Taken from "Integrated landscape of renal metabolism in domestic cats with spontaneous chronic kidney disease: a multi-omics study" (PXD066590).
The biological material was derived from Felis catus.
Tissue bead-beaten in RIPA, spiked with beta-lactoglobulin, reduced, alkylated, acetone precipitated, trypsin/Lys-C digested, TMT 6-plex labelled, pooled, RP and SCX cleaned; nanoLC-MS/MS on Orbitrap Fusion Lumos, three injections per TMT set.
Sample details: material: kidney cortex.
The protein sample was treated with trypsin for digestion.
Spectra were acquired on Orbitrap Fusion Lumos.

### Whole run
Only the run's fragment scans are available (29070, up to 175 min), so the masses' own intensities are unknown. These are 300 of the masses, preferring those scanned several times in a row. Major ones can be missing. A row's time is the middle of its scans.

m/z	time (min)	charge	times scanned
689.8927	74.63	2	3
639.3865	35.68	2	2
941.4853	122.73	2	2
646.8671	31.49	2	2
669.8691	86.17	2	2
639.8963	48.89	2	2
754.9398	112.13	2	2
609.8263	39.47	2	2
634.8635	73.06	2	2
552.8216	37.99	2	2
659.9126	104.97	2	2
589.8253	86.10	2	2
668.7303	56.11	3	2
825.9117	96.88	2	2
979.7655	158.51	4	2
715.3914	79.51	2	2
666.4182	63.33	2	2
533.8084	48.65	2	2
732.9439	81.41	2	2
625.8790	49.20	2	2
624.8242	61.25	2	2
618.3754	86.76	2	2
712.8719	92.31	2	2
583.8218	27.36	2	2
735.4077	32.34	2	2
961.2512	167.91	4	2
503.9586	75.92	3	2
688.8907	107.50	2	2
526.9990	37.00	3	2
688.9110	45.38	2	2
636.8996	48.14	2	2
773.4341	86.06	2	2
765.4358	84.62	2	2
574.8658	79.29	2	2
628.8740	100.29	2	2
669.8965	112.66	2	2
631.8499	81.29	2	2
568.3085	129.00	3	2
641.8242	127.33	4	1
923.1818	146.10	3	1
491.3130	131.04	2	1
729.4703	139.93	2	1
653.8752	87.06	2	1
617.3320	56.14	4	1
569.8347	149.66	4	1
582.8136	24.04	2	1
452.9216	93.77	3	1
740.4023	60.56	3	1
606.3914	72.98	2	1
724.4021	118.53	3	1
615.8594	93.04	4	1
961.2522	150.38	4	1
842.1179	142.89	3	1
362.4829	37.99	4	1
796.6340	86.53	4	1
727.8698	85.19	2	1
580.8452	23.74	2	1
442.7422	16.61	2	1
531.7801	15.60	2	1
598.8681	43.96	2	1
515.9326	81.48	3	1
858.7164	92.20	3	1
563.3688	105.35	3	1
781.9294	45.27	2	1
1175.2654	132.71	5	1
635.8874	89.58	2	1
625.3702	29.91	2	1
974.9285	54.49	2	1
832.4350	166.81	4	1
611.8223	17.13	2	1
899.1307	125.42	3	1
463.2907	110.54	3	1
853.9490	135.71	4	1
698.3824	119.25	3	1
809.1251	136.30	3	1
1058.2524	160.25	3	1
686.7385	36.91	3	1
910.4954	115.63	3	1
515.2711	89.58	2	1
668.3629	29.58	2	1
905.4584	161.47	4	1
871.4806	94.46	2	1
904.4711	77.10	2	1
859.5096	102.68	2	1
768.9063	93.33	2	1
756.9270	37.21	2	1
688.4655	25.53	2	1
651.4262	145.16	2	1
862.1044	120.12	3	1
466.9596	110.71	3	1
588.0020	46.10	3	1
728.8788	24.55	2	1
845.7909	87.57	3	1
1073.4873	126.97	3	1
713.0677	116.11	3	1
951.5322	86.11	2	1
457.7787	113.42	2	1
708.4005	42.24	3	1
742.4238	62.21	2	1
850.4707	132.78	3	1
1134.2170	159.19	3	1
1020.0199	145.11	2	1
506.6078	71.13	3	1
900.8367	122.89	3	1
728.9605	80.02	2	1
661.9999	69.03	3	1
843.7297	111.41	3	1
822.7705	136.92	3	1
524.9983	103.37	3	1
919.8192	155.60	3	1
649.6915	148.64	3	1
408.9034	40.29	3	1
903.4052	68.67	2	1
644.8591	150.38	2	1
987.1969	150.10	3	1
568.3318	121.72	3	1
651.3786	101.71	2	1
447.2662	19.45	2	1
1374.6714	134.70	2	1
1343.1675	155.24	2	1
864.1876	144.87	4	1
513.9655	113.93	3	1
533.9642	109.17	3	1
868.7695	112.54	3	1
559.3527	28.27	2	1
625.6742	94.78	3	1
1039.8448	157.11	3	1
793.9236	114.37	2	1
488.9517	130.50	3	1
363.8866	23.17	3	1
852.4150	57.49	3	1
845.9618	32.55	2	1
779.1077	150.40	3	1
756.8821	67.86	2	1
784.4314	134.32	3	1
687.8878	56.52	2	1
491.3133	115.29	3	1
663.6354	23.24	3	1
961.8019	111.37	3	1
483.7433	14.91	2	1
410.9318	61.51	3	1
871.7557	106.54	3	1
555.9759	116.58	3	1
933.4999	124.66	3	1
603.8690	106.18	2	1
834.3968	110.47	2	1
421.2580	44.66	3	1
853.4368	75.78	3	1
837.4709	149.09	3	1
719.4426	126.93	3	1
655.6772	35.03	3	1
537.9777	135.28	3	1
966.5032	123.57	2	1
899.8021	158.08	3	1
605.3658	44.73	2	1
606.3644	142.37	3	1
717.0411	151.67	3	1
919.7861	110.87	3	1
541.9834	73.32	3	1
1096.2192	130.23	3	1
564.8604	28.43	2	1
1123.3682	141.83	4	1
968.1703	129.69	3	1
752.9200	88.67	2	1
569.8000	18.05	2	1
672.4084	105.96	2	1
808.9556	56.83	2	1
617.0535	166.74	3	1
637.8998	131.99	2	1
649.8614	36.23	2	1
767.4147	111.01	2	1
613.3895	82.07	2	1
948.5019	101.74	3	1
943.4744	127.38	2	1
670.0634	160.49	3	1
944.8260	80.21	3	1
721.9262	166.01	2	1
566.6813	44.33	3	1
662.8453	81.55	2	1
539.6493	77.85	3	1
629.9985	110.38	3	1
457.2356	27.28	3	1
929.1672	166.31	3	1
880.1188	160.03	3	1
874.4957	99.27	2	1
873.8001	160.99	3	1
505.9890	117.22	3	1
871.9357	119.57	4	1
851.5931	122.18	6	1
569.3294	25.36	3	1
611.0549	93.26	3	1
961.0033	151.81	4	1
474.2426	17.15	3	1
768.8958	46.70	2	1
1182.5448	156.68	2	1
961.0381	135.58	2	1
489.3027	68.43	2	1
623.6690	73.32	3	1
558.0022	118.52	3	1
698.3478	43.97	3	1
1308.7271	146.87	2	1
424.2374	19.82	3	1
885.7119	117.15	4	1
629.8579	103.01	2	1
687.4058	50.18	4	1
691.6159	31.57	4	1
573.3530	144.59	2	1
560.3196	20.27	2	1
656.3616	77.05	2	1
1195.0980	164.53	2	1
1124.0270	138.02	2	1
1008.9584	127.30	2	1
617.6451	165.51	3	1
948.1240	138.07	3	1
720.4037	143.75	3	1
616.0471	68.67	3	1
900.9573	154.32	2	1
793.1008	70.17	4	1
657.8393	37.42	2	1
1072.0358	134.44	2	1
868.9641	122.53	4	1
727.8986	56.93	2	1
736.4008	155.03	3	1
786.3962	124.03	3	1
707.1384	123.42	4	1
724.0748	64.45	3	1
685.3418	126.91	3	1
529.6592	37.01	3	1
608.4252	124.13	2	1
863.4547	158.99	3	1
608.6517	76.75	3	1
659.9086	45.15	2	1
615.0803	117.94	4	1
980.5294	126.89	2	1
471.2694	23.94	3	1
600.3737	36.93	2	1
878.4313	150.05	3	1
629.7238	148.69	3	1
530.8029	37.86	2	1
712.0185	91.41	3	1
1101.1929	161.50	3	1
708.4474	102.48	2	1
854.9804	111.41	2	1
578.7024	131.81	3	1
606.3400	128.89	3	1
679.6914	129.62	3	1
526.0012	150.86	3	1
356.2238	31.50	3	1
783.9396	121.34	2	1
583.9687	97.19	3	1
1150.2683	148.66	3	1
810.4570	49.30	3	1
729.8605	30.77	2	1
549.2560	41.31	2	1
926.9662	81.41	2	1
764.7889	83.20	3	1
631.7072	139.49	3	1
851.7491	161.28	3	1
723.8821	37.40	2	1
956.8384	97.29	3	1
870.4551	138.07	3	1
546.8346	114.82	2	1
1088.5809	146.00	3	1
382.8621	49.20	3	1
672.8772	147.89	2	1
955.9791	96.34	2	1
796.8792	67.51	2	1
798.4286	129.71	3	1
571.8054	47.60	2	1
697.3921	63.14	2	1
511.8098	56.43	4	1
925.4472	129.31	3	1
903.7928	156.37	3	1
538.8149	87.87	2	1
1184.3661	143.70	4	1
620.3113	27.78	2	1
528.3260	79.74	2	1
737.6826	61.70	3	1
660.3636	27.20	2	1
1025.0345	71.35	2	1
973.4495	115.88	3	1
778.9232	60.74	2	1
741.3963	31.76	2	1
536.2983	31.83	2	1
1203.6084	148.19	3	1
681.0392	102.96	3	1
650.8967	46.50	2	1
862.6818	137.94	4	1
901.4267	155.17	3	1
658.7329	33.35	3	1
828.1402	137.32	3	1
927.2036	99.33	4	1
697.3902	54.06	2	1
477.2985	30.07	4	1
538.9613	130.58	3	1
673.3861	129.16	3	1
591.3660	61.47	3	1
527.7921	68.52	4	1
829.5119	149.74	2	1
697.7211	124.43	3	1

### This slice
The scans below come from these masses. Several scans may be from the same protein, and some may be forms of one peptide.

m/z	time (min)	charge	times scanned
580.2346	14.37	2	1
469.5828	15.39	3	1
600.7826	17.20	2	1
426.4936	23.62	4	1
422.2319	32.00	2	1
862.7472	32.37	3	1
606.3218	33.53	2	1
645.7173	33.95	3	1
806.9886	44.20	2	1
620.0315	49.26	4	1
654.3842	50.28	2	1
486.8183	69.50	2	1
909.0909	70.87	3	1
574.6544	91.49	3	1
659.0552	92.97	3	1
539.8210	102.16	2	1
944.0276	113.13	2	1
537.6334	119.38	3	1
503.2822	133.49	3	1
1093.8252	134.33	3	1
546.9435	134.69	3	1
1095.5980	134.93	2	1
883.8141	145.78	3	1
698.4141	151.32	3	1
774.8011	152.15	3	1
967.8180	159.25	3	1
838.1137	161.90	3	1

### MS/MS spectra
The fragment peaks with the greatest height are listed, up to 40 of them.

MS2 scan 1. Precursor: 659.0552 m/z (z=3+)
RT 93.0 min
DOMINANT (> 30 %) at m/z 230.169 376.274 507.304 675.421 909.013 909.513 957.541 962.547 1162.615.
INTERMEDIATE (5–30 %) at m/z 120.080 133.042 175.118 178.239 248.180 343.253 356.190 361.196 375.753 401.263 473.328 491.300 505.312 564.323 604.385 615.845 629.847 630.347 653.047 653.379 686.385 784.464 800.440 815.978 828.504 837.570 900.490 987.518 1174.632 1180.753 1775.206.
Best match: [+229.1629]-DVK[+229.1629]PDNMLLDK[+229.1629] (99%)
Source protein: Rho-associated protein kinase 2 (ROCK2, A0ABI7XT01)
Peak annotations: 507.304 b5++ | 230.169 whole tag | 376.274 y1 | 962.547 y6 | 686.385 b8++ | 800.440 b10++ | 815.978 y10++ | 604.385 y3 | 653.379 prec-NH3+++ | 630.347 b7++ isotope | 491.300 y2 | 653.047 prec-H2O+++ | 564.323 b6++ | 1174.632 y8 | 401.263 b3++ | 629.847 b7++

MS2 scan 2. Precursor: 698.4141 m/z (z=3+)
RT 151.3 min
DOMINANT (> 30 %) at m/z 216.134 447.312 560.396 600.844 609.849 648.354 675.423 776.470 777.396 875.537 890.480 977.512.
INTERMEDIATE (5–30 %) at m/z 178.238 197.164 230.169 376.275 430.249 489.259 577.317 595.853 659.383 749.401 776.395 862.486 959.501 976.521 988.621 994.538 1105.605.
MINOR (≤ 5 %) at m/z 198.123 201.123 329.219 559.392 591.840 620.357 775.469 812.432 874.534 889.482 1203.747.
Best match: AEFAEISK[+229.1629]LVTDLAK[+229.1629] (99%)
Source protein: Albumin (ALB, P49064)
Peak annotations: 776.470 y5 | 875.537 y6 | 560.396 y3 | 447.312 y2 | 600.844 b9-H2O++ | 675.423 y4 | 609.849 b9++ | 988.621 y7 | 376.275 y1 | 659.383 b10++ | 230.169 whole tag | 1105.605 b8 | 201.123 internal-IS

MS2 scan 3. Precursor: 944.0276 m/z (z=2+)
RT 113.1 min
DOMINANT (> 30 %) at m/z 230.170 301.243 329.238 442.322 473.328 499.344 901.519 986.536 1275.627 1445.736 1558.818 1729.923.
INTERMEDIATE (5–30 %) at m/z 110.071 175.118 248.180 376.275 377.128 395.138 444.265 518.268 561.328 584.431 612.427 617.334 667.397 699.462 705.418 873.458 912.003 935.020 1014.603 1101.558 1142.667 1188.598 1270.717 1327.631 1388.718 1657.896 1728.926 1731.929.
Best match: [+229.1629]-VIGLSSDLQQVGGASAR (99%)
Source protein: Eukaryotic translation initiation factor 3 subunit F (EIF3F, A0ABI7ZN40)
Peak annotations: 230.170 whole tag | 329.238 b1 | 1445.736 y15 | 1558.818 y16 | 986.536 y10 | 301.243 a1 | 901.519 b7 | 1275.627 y13 | 499.344 b3 | 442.322 b2 | 175.118 y1 | 935.020 prec-H2O++ | 1188.598 y12 | 612.427 b4 | 518.268 y6 | 1014.603 b8 | 1142.667 b9 | 1388.718 y14 | 873.458 y9 | 699.462 b5 | 584.431 a4 | 1270.717 b10 | 617.334 y7 | 1101.558 y11

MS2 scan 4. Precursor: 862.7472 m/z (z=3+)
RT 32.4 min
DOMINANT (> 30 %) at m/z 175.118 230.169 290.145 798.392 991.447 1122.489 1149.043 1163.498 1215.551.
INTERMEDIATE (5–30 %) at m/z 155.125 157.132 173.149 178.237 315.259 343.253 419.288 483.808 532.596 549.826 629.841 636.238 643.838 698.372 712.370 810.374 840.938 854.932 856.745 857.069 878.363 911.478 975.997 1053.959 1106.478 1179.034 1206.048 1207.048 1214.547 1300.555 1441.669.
Best match: [+229.1629]-IHK[+229.1629]EC[+57.0215]C[+57.0215]HGDLLEC[+57.0215]ADDR (99%)
Source protein: Albumin (ALB, P49064)
Peak annotations: 290.145 y2 | 798.392 b9++ | 175.118 y1 | 230.169 whole tag | 991.447 y8 | 1122.489 y16++ | 1163.498 y10 | 1149.043 b15++ | 636.238 y5 | 854.932 b10++ | 343.253 b1 | 975.997 b12++ | 315.259 a1 | 878.363 y7 | 712.370 b7++ | 857.069 prec-NH3+++ | 1300.555 y11 | 419.288 b3++ | 483.808 b4++ | 911.478 b11++ | 643.838 b6++ | 1053.959 y15++ | 856.745 prec-H2O+++ | 1106.478 y9

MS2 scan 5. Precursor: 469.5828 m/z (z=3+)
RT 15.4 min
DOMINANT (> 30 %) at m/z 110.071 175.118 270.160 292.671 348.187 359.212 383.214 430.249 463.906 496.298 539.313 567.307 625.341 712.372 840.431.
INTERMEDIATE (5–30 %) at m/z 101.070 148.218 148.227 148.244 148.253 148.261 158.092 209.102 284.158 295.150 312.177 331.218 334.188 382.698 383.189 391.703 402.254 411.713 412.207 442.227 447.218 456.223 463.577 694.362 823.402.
Best match: [+229.1629]-EAHQSEIAHR (99%)
Source protein: Albumin (ALB, P49064)
Peak annotations: 712.372 y6 | 430.249 b2 | 567.307 b3 | 110.071 imm(H) | 348.187 b4++ | 175.118 y1 | 496.298 y4 | 625.341 y5 | 463.906 prec-NH3+++ | 359.212 b1 | 840.431 y7 | 383.214 y3 | 539.313 a3 | 284.158 b3++ | 101.070 imm(Q) | 391.703 b5++ | 402.254 a2 | 823.402 y7-NH3 | 456.223 b6++ | 447.218 b6-H2O++ | 463.577 prec-H2O+++ | 411.713 y7-H2O++ | 382.698 b5-H2O++ | 412.207 y7-NH3++ | 312.177 y2 | 209.102 internal-AH | 295.150 y2-NH3 | 158.092 y1-NH3 | 383.189 b5-NH3++ | 331.218 a1 | 694.362 y6-H2O

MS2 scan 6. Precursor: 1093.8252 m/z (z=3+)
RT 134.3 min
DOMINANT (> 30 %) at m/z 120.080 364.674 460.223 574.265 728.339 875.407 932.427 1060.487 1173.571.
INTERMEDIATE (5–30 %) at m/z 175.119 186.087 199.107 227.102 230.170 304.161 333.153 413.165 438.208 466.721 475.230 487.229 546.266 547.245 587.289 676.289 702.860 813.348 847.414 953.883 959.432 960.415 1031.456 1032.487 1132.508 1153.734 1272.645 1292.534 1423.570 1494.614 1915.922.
Best match: [+229.1629]-DDNPGFGQLVTPEADAMC[+57.0215]TAFHENEQ[+0.9840]R (85%) or [+229.1629]-DDNPGFGQLVTPEADAMC[+57.0215]TAFHEN[+0.9840]EQR (15%)
Positional isomers that this scan does not fully resolve.
Source protein: Albumin (ALB, P49064)
Peak annotations under the best match: 1060.487 b8 | 728.339 b5 | 574.265 b3 | 875.407 b6 | 932.427 b7 | 1173.571 b9 | 120.080 imm(F) | 460.223 b2 | 813.348 y6 | 227.102 internal-PE | 1292.534 y10 | 847.414 a6 | 1272.645 b10 | 1423.570 y11 | 1032.487 a8 | 546.266 a3 | 1132.508 y9 | 487.229 internal-PGFGQ | 1031.456 y8 | 199.107 internal-TP | 1494.614 y12 | 186.087 internal-GQ | 960.415 y7 | 175.119 y1 | 304.161 y2 | 953.883 y16++ | 676.289 y5 | 547.245 y4 | 413.165 internal-PEAD | 230.170 whole tag | 333.153 internal-FGQ

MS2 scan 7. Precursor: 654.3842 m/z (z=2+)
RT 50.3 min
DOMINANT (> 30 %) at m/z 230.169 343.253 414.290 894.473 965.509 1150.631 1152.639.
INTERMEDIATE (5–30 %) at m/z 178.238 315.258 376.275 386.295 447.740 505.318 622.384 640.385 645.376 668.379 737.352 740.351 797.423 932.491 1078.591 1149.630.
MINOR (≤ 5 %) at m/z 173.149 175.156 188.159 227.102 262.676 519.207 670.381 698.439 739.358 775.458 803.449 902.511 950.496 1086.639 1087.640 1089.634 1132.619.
Best match: [+229.1629]-LAPEYEK[+229.1629] (99%)
Source protein: Protein disulfide-isomerase (PDIA4, A0ABI8A4T8)
Peak annotations: 894.473 y5 | 230.169 whole tag | 343.253 b1 | 414.290 b2 | 965.509 y6 | 315.258 a1 | 376.275 y1 | 668.379 y3 | 640.385 b4 | 386.295 a2 | 505.318 y2 | 932.491 b6 | 645.376 prec-H2O++ | 797.423 y4 | 447.740 y5++ | 803.449 b5 | 519.207 internal-PEYE | 775.458 a5 | 227.102 internal-PE

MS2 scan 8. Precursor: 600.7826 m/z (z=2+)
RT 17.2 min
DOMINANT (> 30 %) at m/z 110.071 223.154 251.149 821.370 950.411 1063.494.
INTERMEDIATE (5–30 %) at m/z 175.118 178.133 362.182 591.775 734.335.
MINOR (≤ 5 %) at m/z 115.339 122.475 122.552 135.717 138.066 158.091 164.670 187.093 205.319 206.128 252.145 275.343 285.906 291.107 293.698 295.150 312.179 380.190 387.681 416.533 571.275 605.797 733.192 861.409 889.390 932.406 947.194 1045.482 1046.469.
Best match: HLESYC[+57.0215]VHR (99%)
Source protein: NADH dehydrogenase [ubiquinone] 1 beta subcomplex subunit 9 (NDUFB9, A0ABI7YNV7)
Peak annotations: 950.411 y7 | 1063.494 y8 | 110.071 imm(H) | 223.154 a2 | 251.149 b2 | 821.370 y6 | 362.182 b3-H2O | 175.118 y1 | 591.775 prec-H2O++ | 734.335 y5 | 295.150 y2-NH3 | 932.406 y7-H2O | 571.275 y4 | 889.390 b7 | 1046.469 y8-NH3 | 312.179 y2 | 1045.482 y8-H2O | 380.190 b3 | 158.091 y1-NH3

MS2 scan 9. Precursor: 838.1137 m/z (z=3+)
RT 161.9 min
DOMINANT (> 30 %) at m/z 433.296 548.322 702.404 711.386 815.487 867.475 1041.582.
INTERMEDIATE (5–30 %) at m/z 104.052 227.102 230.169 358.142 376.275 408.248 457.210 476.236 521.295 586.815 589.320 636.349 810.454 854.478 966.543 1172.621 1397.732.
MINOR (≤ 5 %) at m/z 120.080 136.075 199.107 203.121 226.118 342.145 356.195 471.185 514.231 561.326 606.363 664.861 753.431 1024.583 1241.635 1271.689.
Best match: [+229.1629]-DMIILPEMVGSMVGVYN[+0.9840]GK[+229.1629] (99%)
Source protein: 40S ribosomal protein S15 (A0ABI8A1V5)
Peak annotations: 815.487 b5 | 433.296 y2 | 711.386 y4 | 702.404 b4 | 1041.582 b7 | 867.475 y6 | 548.322 y3 | 227.102 internal-PE | 589.320 b3 | 1172.621 b8 | 376.275 y1 | 358.142 internal-PEM | 104.052 imm(M) | 230.169 whole tag | 966.543 y7 | 810.454 y5 | 476.236 b2 | 457.210 internal-PEMV | 1397.732 b11-H2O | 136.075 imm(Y) | 1271.689 b9 | 199.107 internal-PE-CO | 561.326 a3 | 1241.635 y10 | 514.231 internal-PEMVG | 356.195 y4++

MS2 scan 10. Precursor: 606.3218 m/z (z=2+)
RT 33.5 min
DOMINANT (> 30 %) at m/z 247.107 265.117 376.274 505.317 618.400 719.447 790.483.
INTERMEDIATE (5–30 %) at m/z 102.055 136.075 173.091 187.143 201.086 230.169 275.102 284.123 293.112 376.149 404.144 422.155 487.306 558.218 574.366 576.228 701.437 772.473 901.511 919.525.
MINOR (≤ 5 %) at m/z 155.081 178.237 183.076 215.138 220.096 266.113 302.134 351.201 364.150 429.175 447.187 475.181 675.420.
Best match: EYEATLEK[+229.1629] (99%)
Source protein: Albumin (ALB, P49064)
Peak annotations: 505.317 y2 | 719.447 y4 | 618.400 y3 | 265.117 a2 | 376.274 y1 | 790.483 y5 | 275.102 b2-H2O | 404.144 b3-H2O | 293.112 b2 | 230.169 whole tag | 919.525 y6 | 136.075 imm(Y) | 102.055 a1 | 487.306 y2-H2O | 201.086 internal-EA | 772.473 y5-H2O | 284.123 internal-EAT-H2O | 422.155 b3 | 576.228 b5-H2O | 901.511 y6-H2O | 173.091 internal-AT | 701.437 y4-H2O | 187.143 internal-TL-CO | 475.181 b4-H2O | 215.138 internal-TL | 183.076 internal-EA-H2O | 302.134 internal-EAT | 364.150 internal-YEA | 155.081 internal-AT-H2O

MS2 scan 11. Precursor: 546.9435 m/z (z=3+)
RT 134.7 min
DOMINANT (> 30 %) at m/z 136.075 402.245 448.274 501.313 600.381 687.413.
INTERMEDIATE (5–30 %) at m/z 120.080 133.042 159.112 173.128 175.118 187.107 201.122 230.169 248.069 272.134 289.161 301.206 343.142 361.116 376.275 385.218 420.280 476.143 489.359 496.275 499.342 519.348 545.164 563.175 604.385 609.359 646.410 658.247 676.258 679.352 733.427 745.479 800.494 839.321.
Best match: LSC[+57.0215]AEDYLSVVLNR (99%)
Source protein: Albumin (ALB, P49064)
Peak annotations: 687.413 y6 | 501.313 y4 | 402.245 y3 | 136.075 imm(Y) | 600.381 y5 | 175.118 y1 | 159.112 internal-SV-CO | 676.258 b6 | 839.321 b7 | 289.161 y2 | 272.134 y2-NH3 | 476.143 internal-C[+57.0215]AED | 187.107 internal-SV | 800.494 y7 | 385.218 y3-NH3 | 658.247 b6-H2O | 361.116 internal-C[+57.0215]AE | 201.122 b2 | 343.142 b3-H2O | 248.069 internal-SC[+57.0215] | 173.128 a2 | 133.042 imm(C(cam))

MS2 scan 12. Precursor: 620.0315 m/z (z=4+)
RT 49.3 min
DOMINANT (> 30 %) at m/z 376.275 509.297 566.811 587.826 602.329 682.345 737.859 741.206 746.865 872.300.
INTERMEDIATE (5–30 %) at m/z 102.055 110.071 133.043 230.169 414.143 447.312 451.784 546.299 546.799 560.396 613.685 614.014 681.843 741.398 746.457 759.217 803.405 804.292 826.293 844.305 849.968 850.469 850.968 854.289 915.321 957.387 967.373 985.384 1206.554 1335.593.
Best match: EC[+57.0215]C[+57.0215]HGDLLEC[+57.0215]ADDRADLAK[+229.1629] (99%)
Source protein: Albumin (ALB, P49064)
Peak annotations: 682.345 y10++ | 746.865 y11++ | 509.297 y7++ | 741.206 b6-H2O | 872.300 b7 | 602.329 y9++ | 566.811 y8++ | 376.275 y1 | 737.859 y11-H2O++ | 854.289 b7-H2O | 230.169 whole tag | 451.784 y6++ | 759.217 b6 | 447.312 y2 | 560.396 y3 | 844.305 a7 | 803.405 y12++ | 133.043 imm(C(cam)) | 985.384 b8 | 102.055 a1 | 746.457 y5 | 967.373 b8-H2O | 957.387 a8 | 110.071 imm(H)

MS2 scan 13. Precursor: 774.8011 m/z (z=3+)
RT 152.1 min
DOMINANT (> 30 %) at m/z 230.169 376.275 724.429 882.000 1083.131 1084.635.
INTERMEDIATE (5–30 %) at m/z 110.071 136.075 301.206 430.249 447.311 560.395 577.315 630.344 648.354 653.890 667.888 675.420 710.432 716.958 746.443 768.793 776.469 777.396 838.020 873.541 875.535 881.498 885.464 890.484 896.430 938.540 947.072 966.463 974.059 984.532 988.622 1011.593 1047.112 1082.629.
Compared with scan 2, the neutral mass is about 229.16 Da heavier. Shared peaks include that scan's y1, y2, y3, y4, y5, y6 and y7. Shifted by that mass, divided by the ion's charge: that scan's b9++ to 724.429.
Best match: [+229.1629]-AEFAEISK[+229.1629]LVTDLAK[+229.1629] (99%)
Source protein: Albumin (ALB, P49064)
Peak annotations: 882.000 b12++ | 230.169 whole tag | 376.275 y1 | 724.429 b9++ | 560.395 y3 | 776.469 y5 | 777.396 b5 | 667.888 b8++ | 974.059 b14++ | 875.535 y6 | 430.249 b2 | 947.072 y13++ | 447.311 y2 | 577.315 b3 | 1011.593 y14++ | 988.622 y7 | 630.344 b4-H2O | 648.354 b4 | 768.793 prec-H2O+++ | 675.420 y4 | 938.540 b13++ | 890.484 b6 | 301.206 b1 | 873.541 y12++ | 838.020 y11++ | 716.958 y9++

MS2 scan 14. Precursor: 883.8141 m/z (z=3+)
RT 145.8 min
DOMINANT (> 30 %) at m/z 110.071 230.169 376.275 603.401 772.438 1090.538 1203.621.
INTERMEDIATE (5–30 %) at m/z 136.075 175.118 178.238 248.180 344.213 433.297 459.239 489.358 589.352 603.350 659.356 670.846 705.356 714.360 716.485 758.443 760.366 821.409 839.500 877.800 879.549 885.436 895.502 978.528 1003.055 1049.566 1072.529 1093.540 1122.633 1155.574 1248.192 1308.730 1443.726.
Best match: [+229.1629]-GDTTMLK[+229.1629]PTLMAAVPEIMDR isolated at M+1 (55%)
Source protein: long-chain-fatty-acid--CoA ligase (ACSL3, A0ABI7ZNN1), if the peptide is right
Peak annotations: 230.169 whole tag | 175.118 y1 | 603.350 b7++ | 1443.726 y13 | 895.502 b13++ | 1049.566 b16-NH3++ | 760.366 y6 | 877.800 prec-NH3+++

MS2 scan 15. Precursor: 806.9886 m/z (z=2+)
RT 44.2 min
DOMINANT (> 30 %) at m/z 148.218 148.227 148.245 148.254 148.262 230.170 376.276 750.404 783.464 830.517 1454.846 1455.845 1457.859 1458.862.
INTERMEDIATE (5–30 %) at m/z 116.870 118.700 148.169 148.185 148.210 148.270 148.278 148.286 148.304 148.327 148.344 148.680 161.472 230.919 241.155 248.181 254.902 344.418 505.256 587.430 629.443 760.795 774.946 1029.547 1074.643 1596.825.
Best match: [+229.1629]-K[+229.1629]GADIMYK[+229.1629] (95%)
Source protein: a variant or close relative of ADP/ATP translocase (SLC25A4, A0ABI7VVB8)
Peak annotations: 230.170 whole tag | 830.517 b4 | 376.276 y1 | 783.464 y4 | 587.430 b1 | 1074.643 b6

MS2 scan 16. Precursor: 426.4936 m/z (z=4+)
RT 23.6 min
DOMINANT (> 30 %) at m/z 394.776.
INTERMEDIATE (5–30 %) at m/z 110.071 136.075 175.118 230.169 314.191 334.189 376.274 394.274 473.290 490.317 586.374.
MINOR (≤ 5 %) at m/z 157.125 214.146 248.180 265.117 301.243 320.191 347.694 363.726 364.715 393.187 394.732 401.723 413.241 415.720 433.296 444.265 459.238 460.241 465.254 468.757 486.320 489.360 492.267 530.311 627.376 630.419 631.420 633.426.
Best match: unassigned

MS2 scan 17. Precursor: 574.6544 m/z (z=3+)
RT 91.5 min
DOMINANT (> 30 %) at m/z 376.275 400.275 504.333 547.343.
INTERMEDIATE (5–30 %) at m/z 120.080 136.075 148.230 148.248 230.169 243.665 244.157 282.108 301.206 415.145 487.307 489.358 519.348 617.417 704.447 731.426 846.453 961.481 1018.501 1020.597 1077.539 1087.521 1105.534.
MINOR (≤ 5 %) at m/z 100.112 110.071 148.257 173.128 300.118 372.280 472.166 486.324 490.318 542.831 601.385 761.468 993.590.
Best match: [+229.1629]-AVFPSDDGSLQK[+229.1629] (99%)
Source protein: Heme-binding protein 1 (HEBP1, A0ABI7ZAW6)
Peak annotations: 547.343 b3 | 504.333 y2 | 376.275 y1 | 400.275 b2 | 230.169 whole tag | 1087.521 b9-H2O | 617.417 y3 | 487.307 y2-NH3 | 846.453 b6 | 731.426 b5 | 120.080 imm(F) | 1105.534 b9 | 415.145 internal-PSDD | 301.206 b1 | 961.481 b7 | 519.348 a3 | 244.157 y2-NH3++ | 1018.501 b8 | 282.108 internal-PSD-H2O | 704.447 y4 | 1077.539 a9 | 486.324 y2-H2O | 300.118 internal-PSD | 472.166 internal-PSDDG | 761.468 y5 | 372.280 a2

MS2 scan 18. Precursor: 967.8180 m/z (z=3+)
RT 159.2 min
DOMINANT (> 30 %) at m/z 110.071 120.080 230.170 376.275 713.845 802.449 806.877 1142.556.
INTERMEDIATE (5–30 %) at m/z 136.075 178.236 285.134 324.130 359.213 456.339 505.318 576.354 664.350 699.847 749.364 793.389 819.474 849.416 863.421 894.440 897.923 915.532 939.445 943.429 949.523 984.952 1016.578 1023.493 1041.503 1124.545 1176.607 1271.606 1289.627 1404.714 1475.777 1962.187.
Best match: [+229.1629]-EFSAETFTFHADLC[+57.0215]TLPEAEK[+229.1629] (99%)
Source protein: Albumin (ALB, P49064)
Peak annotations: 802.449 y5 | 806.877 b12++ | 230.170 whole tag | 376.275 y1 | 110.071 imm(H) | 713.845 b10++ | 1142.556 b8 | 120.080 imm(F) | 793.389 b5 | 894.440 b6 | 1124.545 b8-H2O | 576.354 y3 | 1271.606 b9-H2O | 749.364 b11++ | 1289.627 b9 | 1041.503 b7 | 505.318 y2 | 863.421 b13++ | 915.532 y6 | 1176.607 y8 | 1016.578 y7 | 359.213 b1 | 324.130 internal-HAD | 984.952 b15-H2O++ | 1023.493 b7-H2O | 943.429 b14++ | 285.134 internal-FH | 664.350 b4 | 1404.714 y10

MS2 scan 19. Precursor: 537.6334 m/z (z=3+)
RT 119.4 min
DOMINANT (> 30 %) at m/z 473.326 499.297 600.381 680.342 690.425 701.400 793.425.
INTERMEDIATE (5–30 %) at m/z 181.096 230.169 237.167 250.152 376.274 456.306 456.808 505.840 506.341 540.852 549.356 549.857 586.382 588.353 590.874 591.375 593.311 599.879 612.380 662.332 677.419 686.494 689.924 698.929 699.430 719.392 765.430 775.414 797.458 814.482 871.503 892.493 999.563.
Best match: [+229.1629]-TFDSIVMDPK[+229.1629] (99%)
Source protein: Protein disulfide-isomerase (PDIA4, A0ABI8A4T8)
Peak annotations: 473.326 y2 | 793.425 b5 | 680.342 b4 | 376.274 y1 | 593.311 b3 | 237.167 y2++ | 892.493 b6 | 765.430 a5 | 662.332 b4-H2O | 230.169 whole tag | 719.392 y4 | 588.353 y3 | 775.414 b5-H2O
Another precursor seems to contribute: [+229.1629]-VLSGDLGQLPAGVR (3+), giving 499.297 y5 | 612.380 y6 | 701.400 b5 | 797.458 y8 | 814.482 b6 | 871.503 b7 | 999.563 b8

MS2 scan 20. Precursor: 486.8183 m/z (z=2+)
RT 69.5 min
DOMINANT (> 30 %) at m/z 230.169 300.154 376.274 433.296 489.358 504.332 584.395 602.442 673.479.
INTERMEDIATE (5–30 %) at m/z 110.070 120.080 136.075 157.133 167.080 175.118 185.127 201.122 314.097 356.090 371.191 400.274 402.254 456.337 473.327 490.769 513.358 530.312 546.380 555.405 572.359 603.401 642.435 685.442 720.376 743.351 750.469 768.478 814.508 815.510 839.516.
Best match: ADIALLK[+229.1629] (95%)
Source protein: Plasminogen (PLG, A0ABI7ZLQ3)
Peak annotations: 376.274 y1 | 489.358 y2 | 602.442 y3 | 230.169 whole tag | 300.154 b3 | 673.479 y4 | 371.191 b4

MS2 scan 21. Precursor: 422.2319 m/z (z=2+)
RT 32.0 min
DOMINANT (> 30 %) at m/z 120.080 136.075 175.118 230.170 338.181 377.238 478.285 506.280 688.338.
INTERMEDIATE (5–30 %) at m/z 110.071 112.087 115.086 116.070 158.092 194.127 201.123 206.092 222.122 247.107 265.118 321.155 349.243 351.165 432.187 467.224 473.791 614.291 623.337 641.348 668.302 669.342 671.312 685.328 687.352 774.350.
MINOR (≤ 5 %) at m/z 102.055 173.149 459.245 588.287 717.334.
Best match: no confident match

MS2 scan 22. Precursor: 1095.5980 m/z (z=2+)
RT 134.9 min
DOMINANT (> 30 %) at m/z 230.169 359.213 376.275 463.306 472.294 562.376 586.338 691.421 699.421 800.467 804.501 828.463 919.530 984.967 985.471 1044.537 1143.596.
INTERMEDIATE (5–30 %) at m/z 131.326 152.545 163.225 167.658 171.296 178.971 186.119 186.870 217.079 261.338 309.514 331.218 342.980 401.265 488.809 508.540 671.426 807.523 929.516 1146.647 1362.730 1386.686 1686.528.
Best match: [+229.1629]-ELNLETDVQDIEVSK[+229.1629] (99%)
Source protein: Plasminogen (PLG, A0ABI7ZLQ3)
Peak annotations: 1044.537 b7 | 230.169 whole tag | 586.338 b3 | 376.275 y1 | 804.501 y5 | 359.213 b1 | 463.306 y2 | 562.376 y3 | 691.421 y4 | 699.421 b4 | 828.463 b5 | 472.294 b2 | 1143.596 b8 | 800.467 a5 | 919.530 y6 | 671.426 a4 | 1386.686 b10 | 1146.647 y8 | 929.516 b6 | 331.218 a1 | 1362.730 y10 | 217.079 internal-TD

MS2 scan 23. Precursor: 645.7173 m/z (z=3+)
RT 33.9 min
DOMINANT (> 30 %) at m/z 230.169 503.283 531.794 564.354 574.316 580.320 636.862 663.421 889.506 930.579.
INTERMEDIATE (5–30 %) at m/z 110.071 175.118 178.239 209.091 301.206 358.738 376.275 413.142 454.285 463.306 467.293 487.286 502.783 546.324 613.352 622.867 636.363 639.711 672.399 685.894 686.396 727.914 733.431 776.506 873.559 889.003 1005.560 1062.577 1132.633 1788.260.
Best match: [+229.1629]-K[+229.1629]ESSDGPLVTSK[+229.1629] (99%)
Source protein: SRP54-type proteins GTP-binding domain-containing protein (SRPRA, A0ABI7Z0A7)
Peak annotations: 503.283 b5++ | 636.862 b8++ | 564.354 y3 | 230.169 whole tag | 580.320 b7++ | 930.579 y7 | 663.421 y4 | 531.794 b6++ | 376.275 y1 | 463.306 y2 | 686.396 b9++ | 1005.560 b5 | 639.711 prec-H2O+++ | 776.506 y5 | 1062.577 b6 | 358.738 b2++ | 873.559 y6 | 1132.633 y9 | 727.914 b10-H2O++

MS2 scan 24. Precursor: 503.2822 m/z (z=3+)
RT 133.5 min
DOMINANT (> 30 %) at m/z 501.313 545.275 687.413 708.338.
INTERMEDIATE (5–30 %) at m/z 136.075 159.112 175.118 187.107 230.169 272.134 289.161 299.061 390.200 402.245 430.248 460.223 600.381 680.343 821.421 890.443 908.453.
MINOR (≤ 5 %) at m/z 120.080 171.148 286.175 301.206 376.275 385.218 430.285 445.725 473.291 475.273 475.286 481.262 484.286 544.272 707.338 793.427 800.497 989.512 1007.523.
Compared with scan 11, the neutral mass is about 130.98 Da lighter. Recurring here: scan 11's y1, y2, y3, y4, y5, y6 and y7. Moved by the same mass: scan 11's b6 to 545.275 (b3 here), b7 to 708.338 (b4 here).
Best match: [+229.1629]-AEDYLSVVLNR (99%)
Source protein: Albumin (ALB, P49064)
Peak annotations: 545.275 b3 | 708.338 b4 | 687.413 y6 | 501.313 y4 | 890.443 b6-H2O | 402.245 y3 | 136.075 imm(Y) | 600.381 y5 | 821.421 b5 | 908.453 b6 | 680.343 a4 | 175.118 y1 | 159.112 internal-SV-CO | 272.134 y2-NH3 | 230.169 whole tag | 289.161 y2 | 430.248 b2 | 187.107 internal-SV | 385.218 y3-NH3 | 286.175 internal-SVV | 800.497 y7 | 301.206 b1 | 793.427 a5 | 484.286 y4-NH3 | 989.512 b7-H2O | 1007.523 b7

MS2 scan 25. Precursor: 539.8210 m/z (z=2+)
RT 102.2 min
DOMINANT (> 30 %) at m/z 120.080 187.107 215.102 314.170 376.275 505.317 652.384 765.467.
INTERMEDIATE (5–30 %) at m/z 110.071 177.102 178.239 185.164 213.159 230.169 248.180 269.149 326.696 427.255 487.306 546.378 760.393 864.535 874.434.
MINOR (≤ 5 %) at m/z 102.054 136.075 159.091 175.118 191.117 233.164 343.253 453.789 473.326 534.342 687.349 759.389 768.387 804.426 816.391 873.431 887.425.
Best match: DVVLFEK[+229.1629] (98%)
Source protein: Plasminogen (PLG, A0ABI7ZLQ3)
Peak annotations: 652.384 y3 | 215.102 b2 | 505.317 y2 | 376.275 y1 | 765.467 y4 | 314.170 b3 | 187.107 a2 | 120.080 imm(F) | 230.169 whole tag | 185.164 internal-VL-CO | 864.535 y5 | 487.306 y2-H2O | 213.159 internal-VL | 427.255 b4 | 102.054 imm(E)

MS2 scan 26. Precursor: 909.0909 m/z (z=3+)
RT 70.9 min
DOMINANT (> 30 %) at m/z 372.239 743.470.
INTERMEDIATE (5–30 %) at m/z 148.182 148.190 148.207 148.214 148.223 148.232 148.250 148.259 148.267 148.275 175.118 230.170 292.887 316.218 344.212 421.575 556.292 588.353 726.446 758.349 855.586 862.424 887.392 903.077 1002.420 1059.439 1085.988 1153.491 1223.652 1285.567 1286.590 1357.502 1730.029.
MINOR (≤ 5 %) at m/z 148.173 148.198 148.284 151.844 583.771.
Best match: [+229.1629]-NPDSDEDGPWC[+57.0215]YTTDPNK[+229.1629]R (99%)
Source protein: Plasminogen (PLG, A0ABI7ZLQ3)
Peak annotations: 372.239 y4++ | 743.470 y4 | 862.424 y12++ | 1002.420 b7 | 230.170 whole tag | 344.212 b1 | 726.446 y4-NH3 | 1059.439 b8 | 556.292 b3 | 758.349 b5 | 1223.652 y8 | 316.218 a1 | 887.392 b6 | 175.118 y1 | 903.077 prec-H2O+++

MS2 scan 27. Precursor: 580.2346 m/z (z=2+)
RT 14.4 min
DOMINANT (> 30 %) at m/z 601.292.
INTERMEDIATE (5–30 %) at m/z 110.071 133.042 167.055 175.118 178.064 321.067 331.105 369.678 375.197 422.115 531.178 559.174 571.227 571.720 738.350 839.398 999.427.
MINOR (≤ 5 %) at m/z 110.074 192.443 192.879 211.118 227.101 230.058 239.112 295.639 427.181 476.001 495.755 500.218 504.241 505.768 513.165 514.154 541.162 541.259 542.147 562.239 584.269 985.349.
Best match: C[+57.0215]C[+57.0215]THPEAER (99%)
Source protein: Albumin (ALB, P49064)
Peak annotations: 601.292 y5 | 839.398 y7 | 738.350 y6 | 110.071 imm(H) | 175.118 y1 | 375.197 y3 | 321.067 b2 | 422.115 b3 | 559.174 b4 | 369.678 y6++ | 531.178 a4 | 571.720 prec-NH3++ | 571.227 prec-H2O++ | 999.427 y8 | 133.042 a1 | 504.241 y4 | 239.112 internal-TH | 985.349 b8 | 541.162 b4-H2O | 500.218 y8++ | 584.269 y5-NH3 | 227.101 internal-PE | 427.181 internal-PEAE | 211.118 internal-TH-CO

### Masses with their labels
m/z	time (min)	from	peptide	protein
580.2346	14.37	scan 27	C[+57.0215]C[+57.0215]THPEAER	ALB
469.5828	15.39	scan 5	[+229.1629]-EAHQSEIAHR	ALB
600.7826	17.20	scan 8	HLESYC[+57.0215]VHR	NDUFB9
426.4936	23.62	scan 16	not assigned	-
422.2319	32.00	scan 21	not assigned	-
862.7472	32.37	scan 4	[+229.1629]-IHK[+229.1629]EC[+57.0215]C[+57.0215]HGDLLEC[+57.0215]ADDR	ALB
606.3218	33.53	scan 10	EYEATLEK[+229.1629]	ALB
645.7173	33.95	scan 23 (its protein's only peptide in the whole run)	[+229.1629]-K[+229.1629]ESSDGPLVTSK[+229.1629]	SRPRA (rests on one peptide)
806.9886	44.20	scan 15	[+229.1629]-K[+229.1629]GADIMYK[+229.1629]	a variant or close relative of SLC25A4
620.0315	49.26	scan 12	EC[+57.0215]C[+57.0215]HGDLLEC[+57.0215]ADDRADLAK[+229.1629]	ALB
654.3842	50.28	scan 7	[+229.1629]-LAPEYEK[+229.1629]	PDIA4
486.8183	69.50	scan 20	ADIALLK[+229.1629]	PLG
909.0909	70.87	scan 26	[+229.1629]-NPDSDEDGPWC[+57.0215]YTTDPNK[+229.1629]R	PLG
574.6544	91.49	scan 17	[+229.1629]-AVFPSDDGSLQK[+229.1629]	HEBP1
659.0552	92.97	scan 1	[+229.1629]-DVK[+229.1629]PDNMLLDK[+229.1629]	ROCK2
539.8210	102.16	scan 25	DVVLFEK[+229.1629]	PLG
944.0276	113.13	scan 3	[+229.1629]-VIGLSSDLQQVGGASAR	EIF3F
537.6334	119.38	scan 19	[+229.1629]-TFDSIVMDPK[+229.1629]	PDIA4
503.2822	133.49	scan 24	[+229.1629]-AEDYLSVVLNR	ALB
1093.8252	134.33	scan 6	[+229.1629]-DDNPGFGQLVTPEADAMC[+57.0215]TAFHENEQ[+0.9840]R (site uncertain)	ALB
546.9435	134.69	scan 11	LSC[+57.0215]AEDYLSVVLNR	ALB
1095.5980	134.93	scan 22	[+229.1629]-ELNLETDVQDIEVSK[+229.1629]	PLG
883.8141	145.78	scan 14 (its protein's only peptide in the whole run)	[+229.1629]-GDTTMLK[+229.1629]PTLMAAVPEIMDR isolated at M+1 (uncertain)	ACSL3, if the peptide is right (rests on one peptide)
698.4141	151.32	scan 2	AEFAEISK[+229.1629]LVTDLAK[+229.1629]	ALB
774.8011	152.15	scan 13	[+229.1629]-AEFAEISK[+229.1629]LVTDLAK[+229.1629]	ALB
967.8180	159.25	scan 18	[+229.1629]-EFSAETFTFHADLC[+57.0215]TLPEAEK[+229.1629]	ALB
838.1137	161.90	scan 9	[+229.1629]-DMIILPEMVGSMVGVYN[+0.9840]GK[+229.1629]	40S ribosomal protein S15 (A0ABI8A1V5)

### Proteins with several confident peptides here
- Scans 2, 4, 5, 6, 10, 11, 12, 13, 18, 24 and 27: 10 peptides of Albumin (ALB, P49064). These scans cover residues 25-34, 131-157, 250-286, 376-383, 461-483 and 525-545 of its 608 residues.
- Scans 7 and 19: 2 peptides of Protein disulfide-isomerase (PDIA4, A0ABI8A4T8). These scans cover residues 362-368 and 684-693 of its 795 residues.
- Scans 20, 22, 25 and 26: 4 peptides of Plasminogen (PLG, A0ABI7ZLQ3). These scans cover residues 90-96, 154-172, 644-658 and 666-672 of its 812 residues.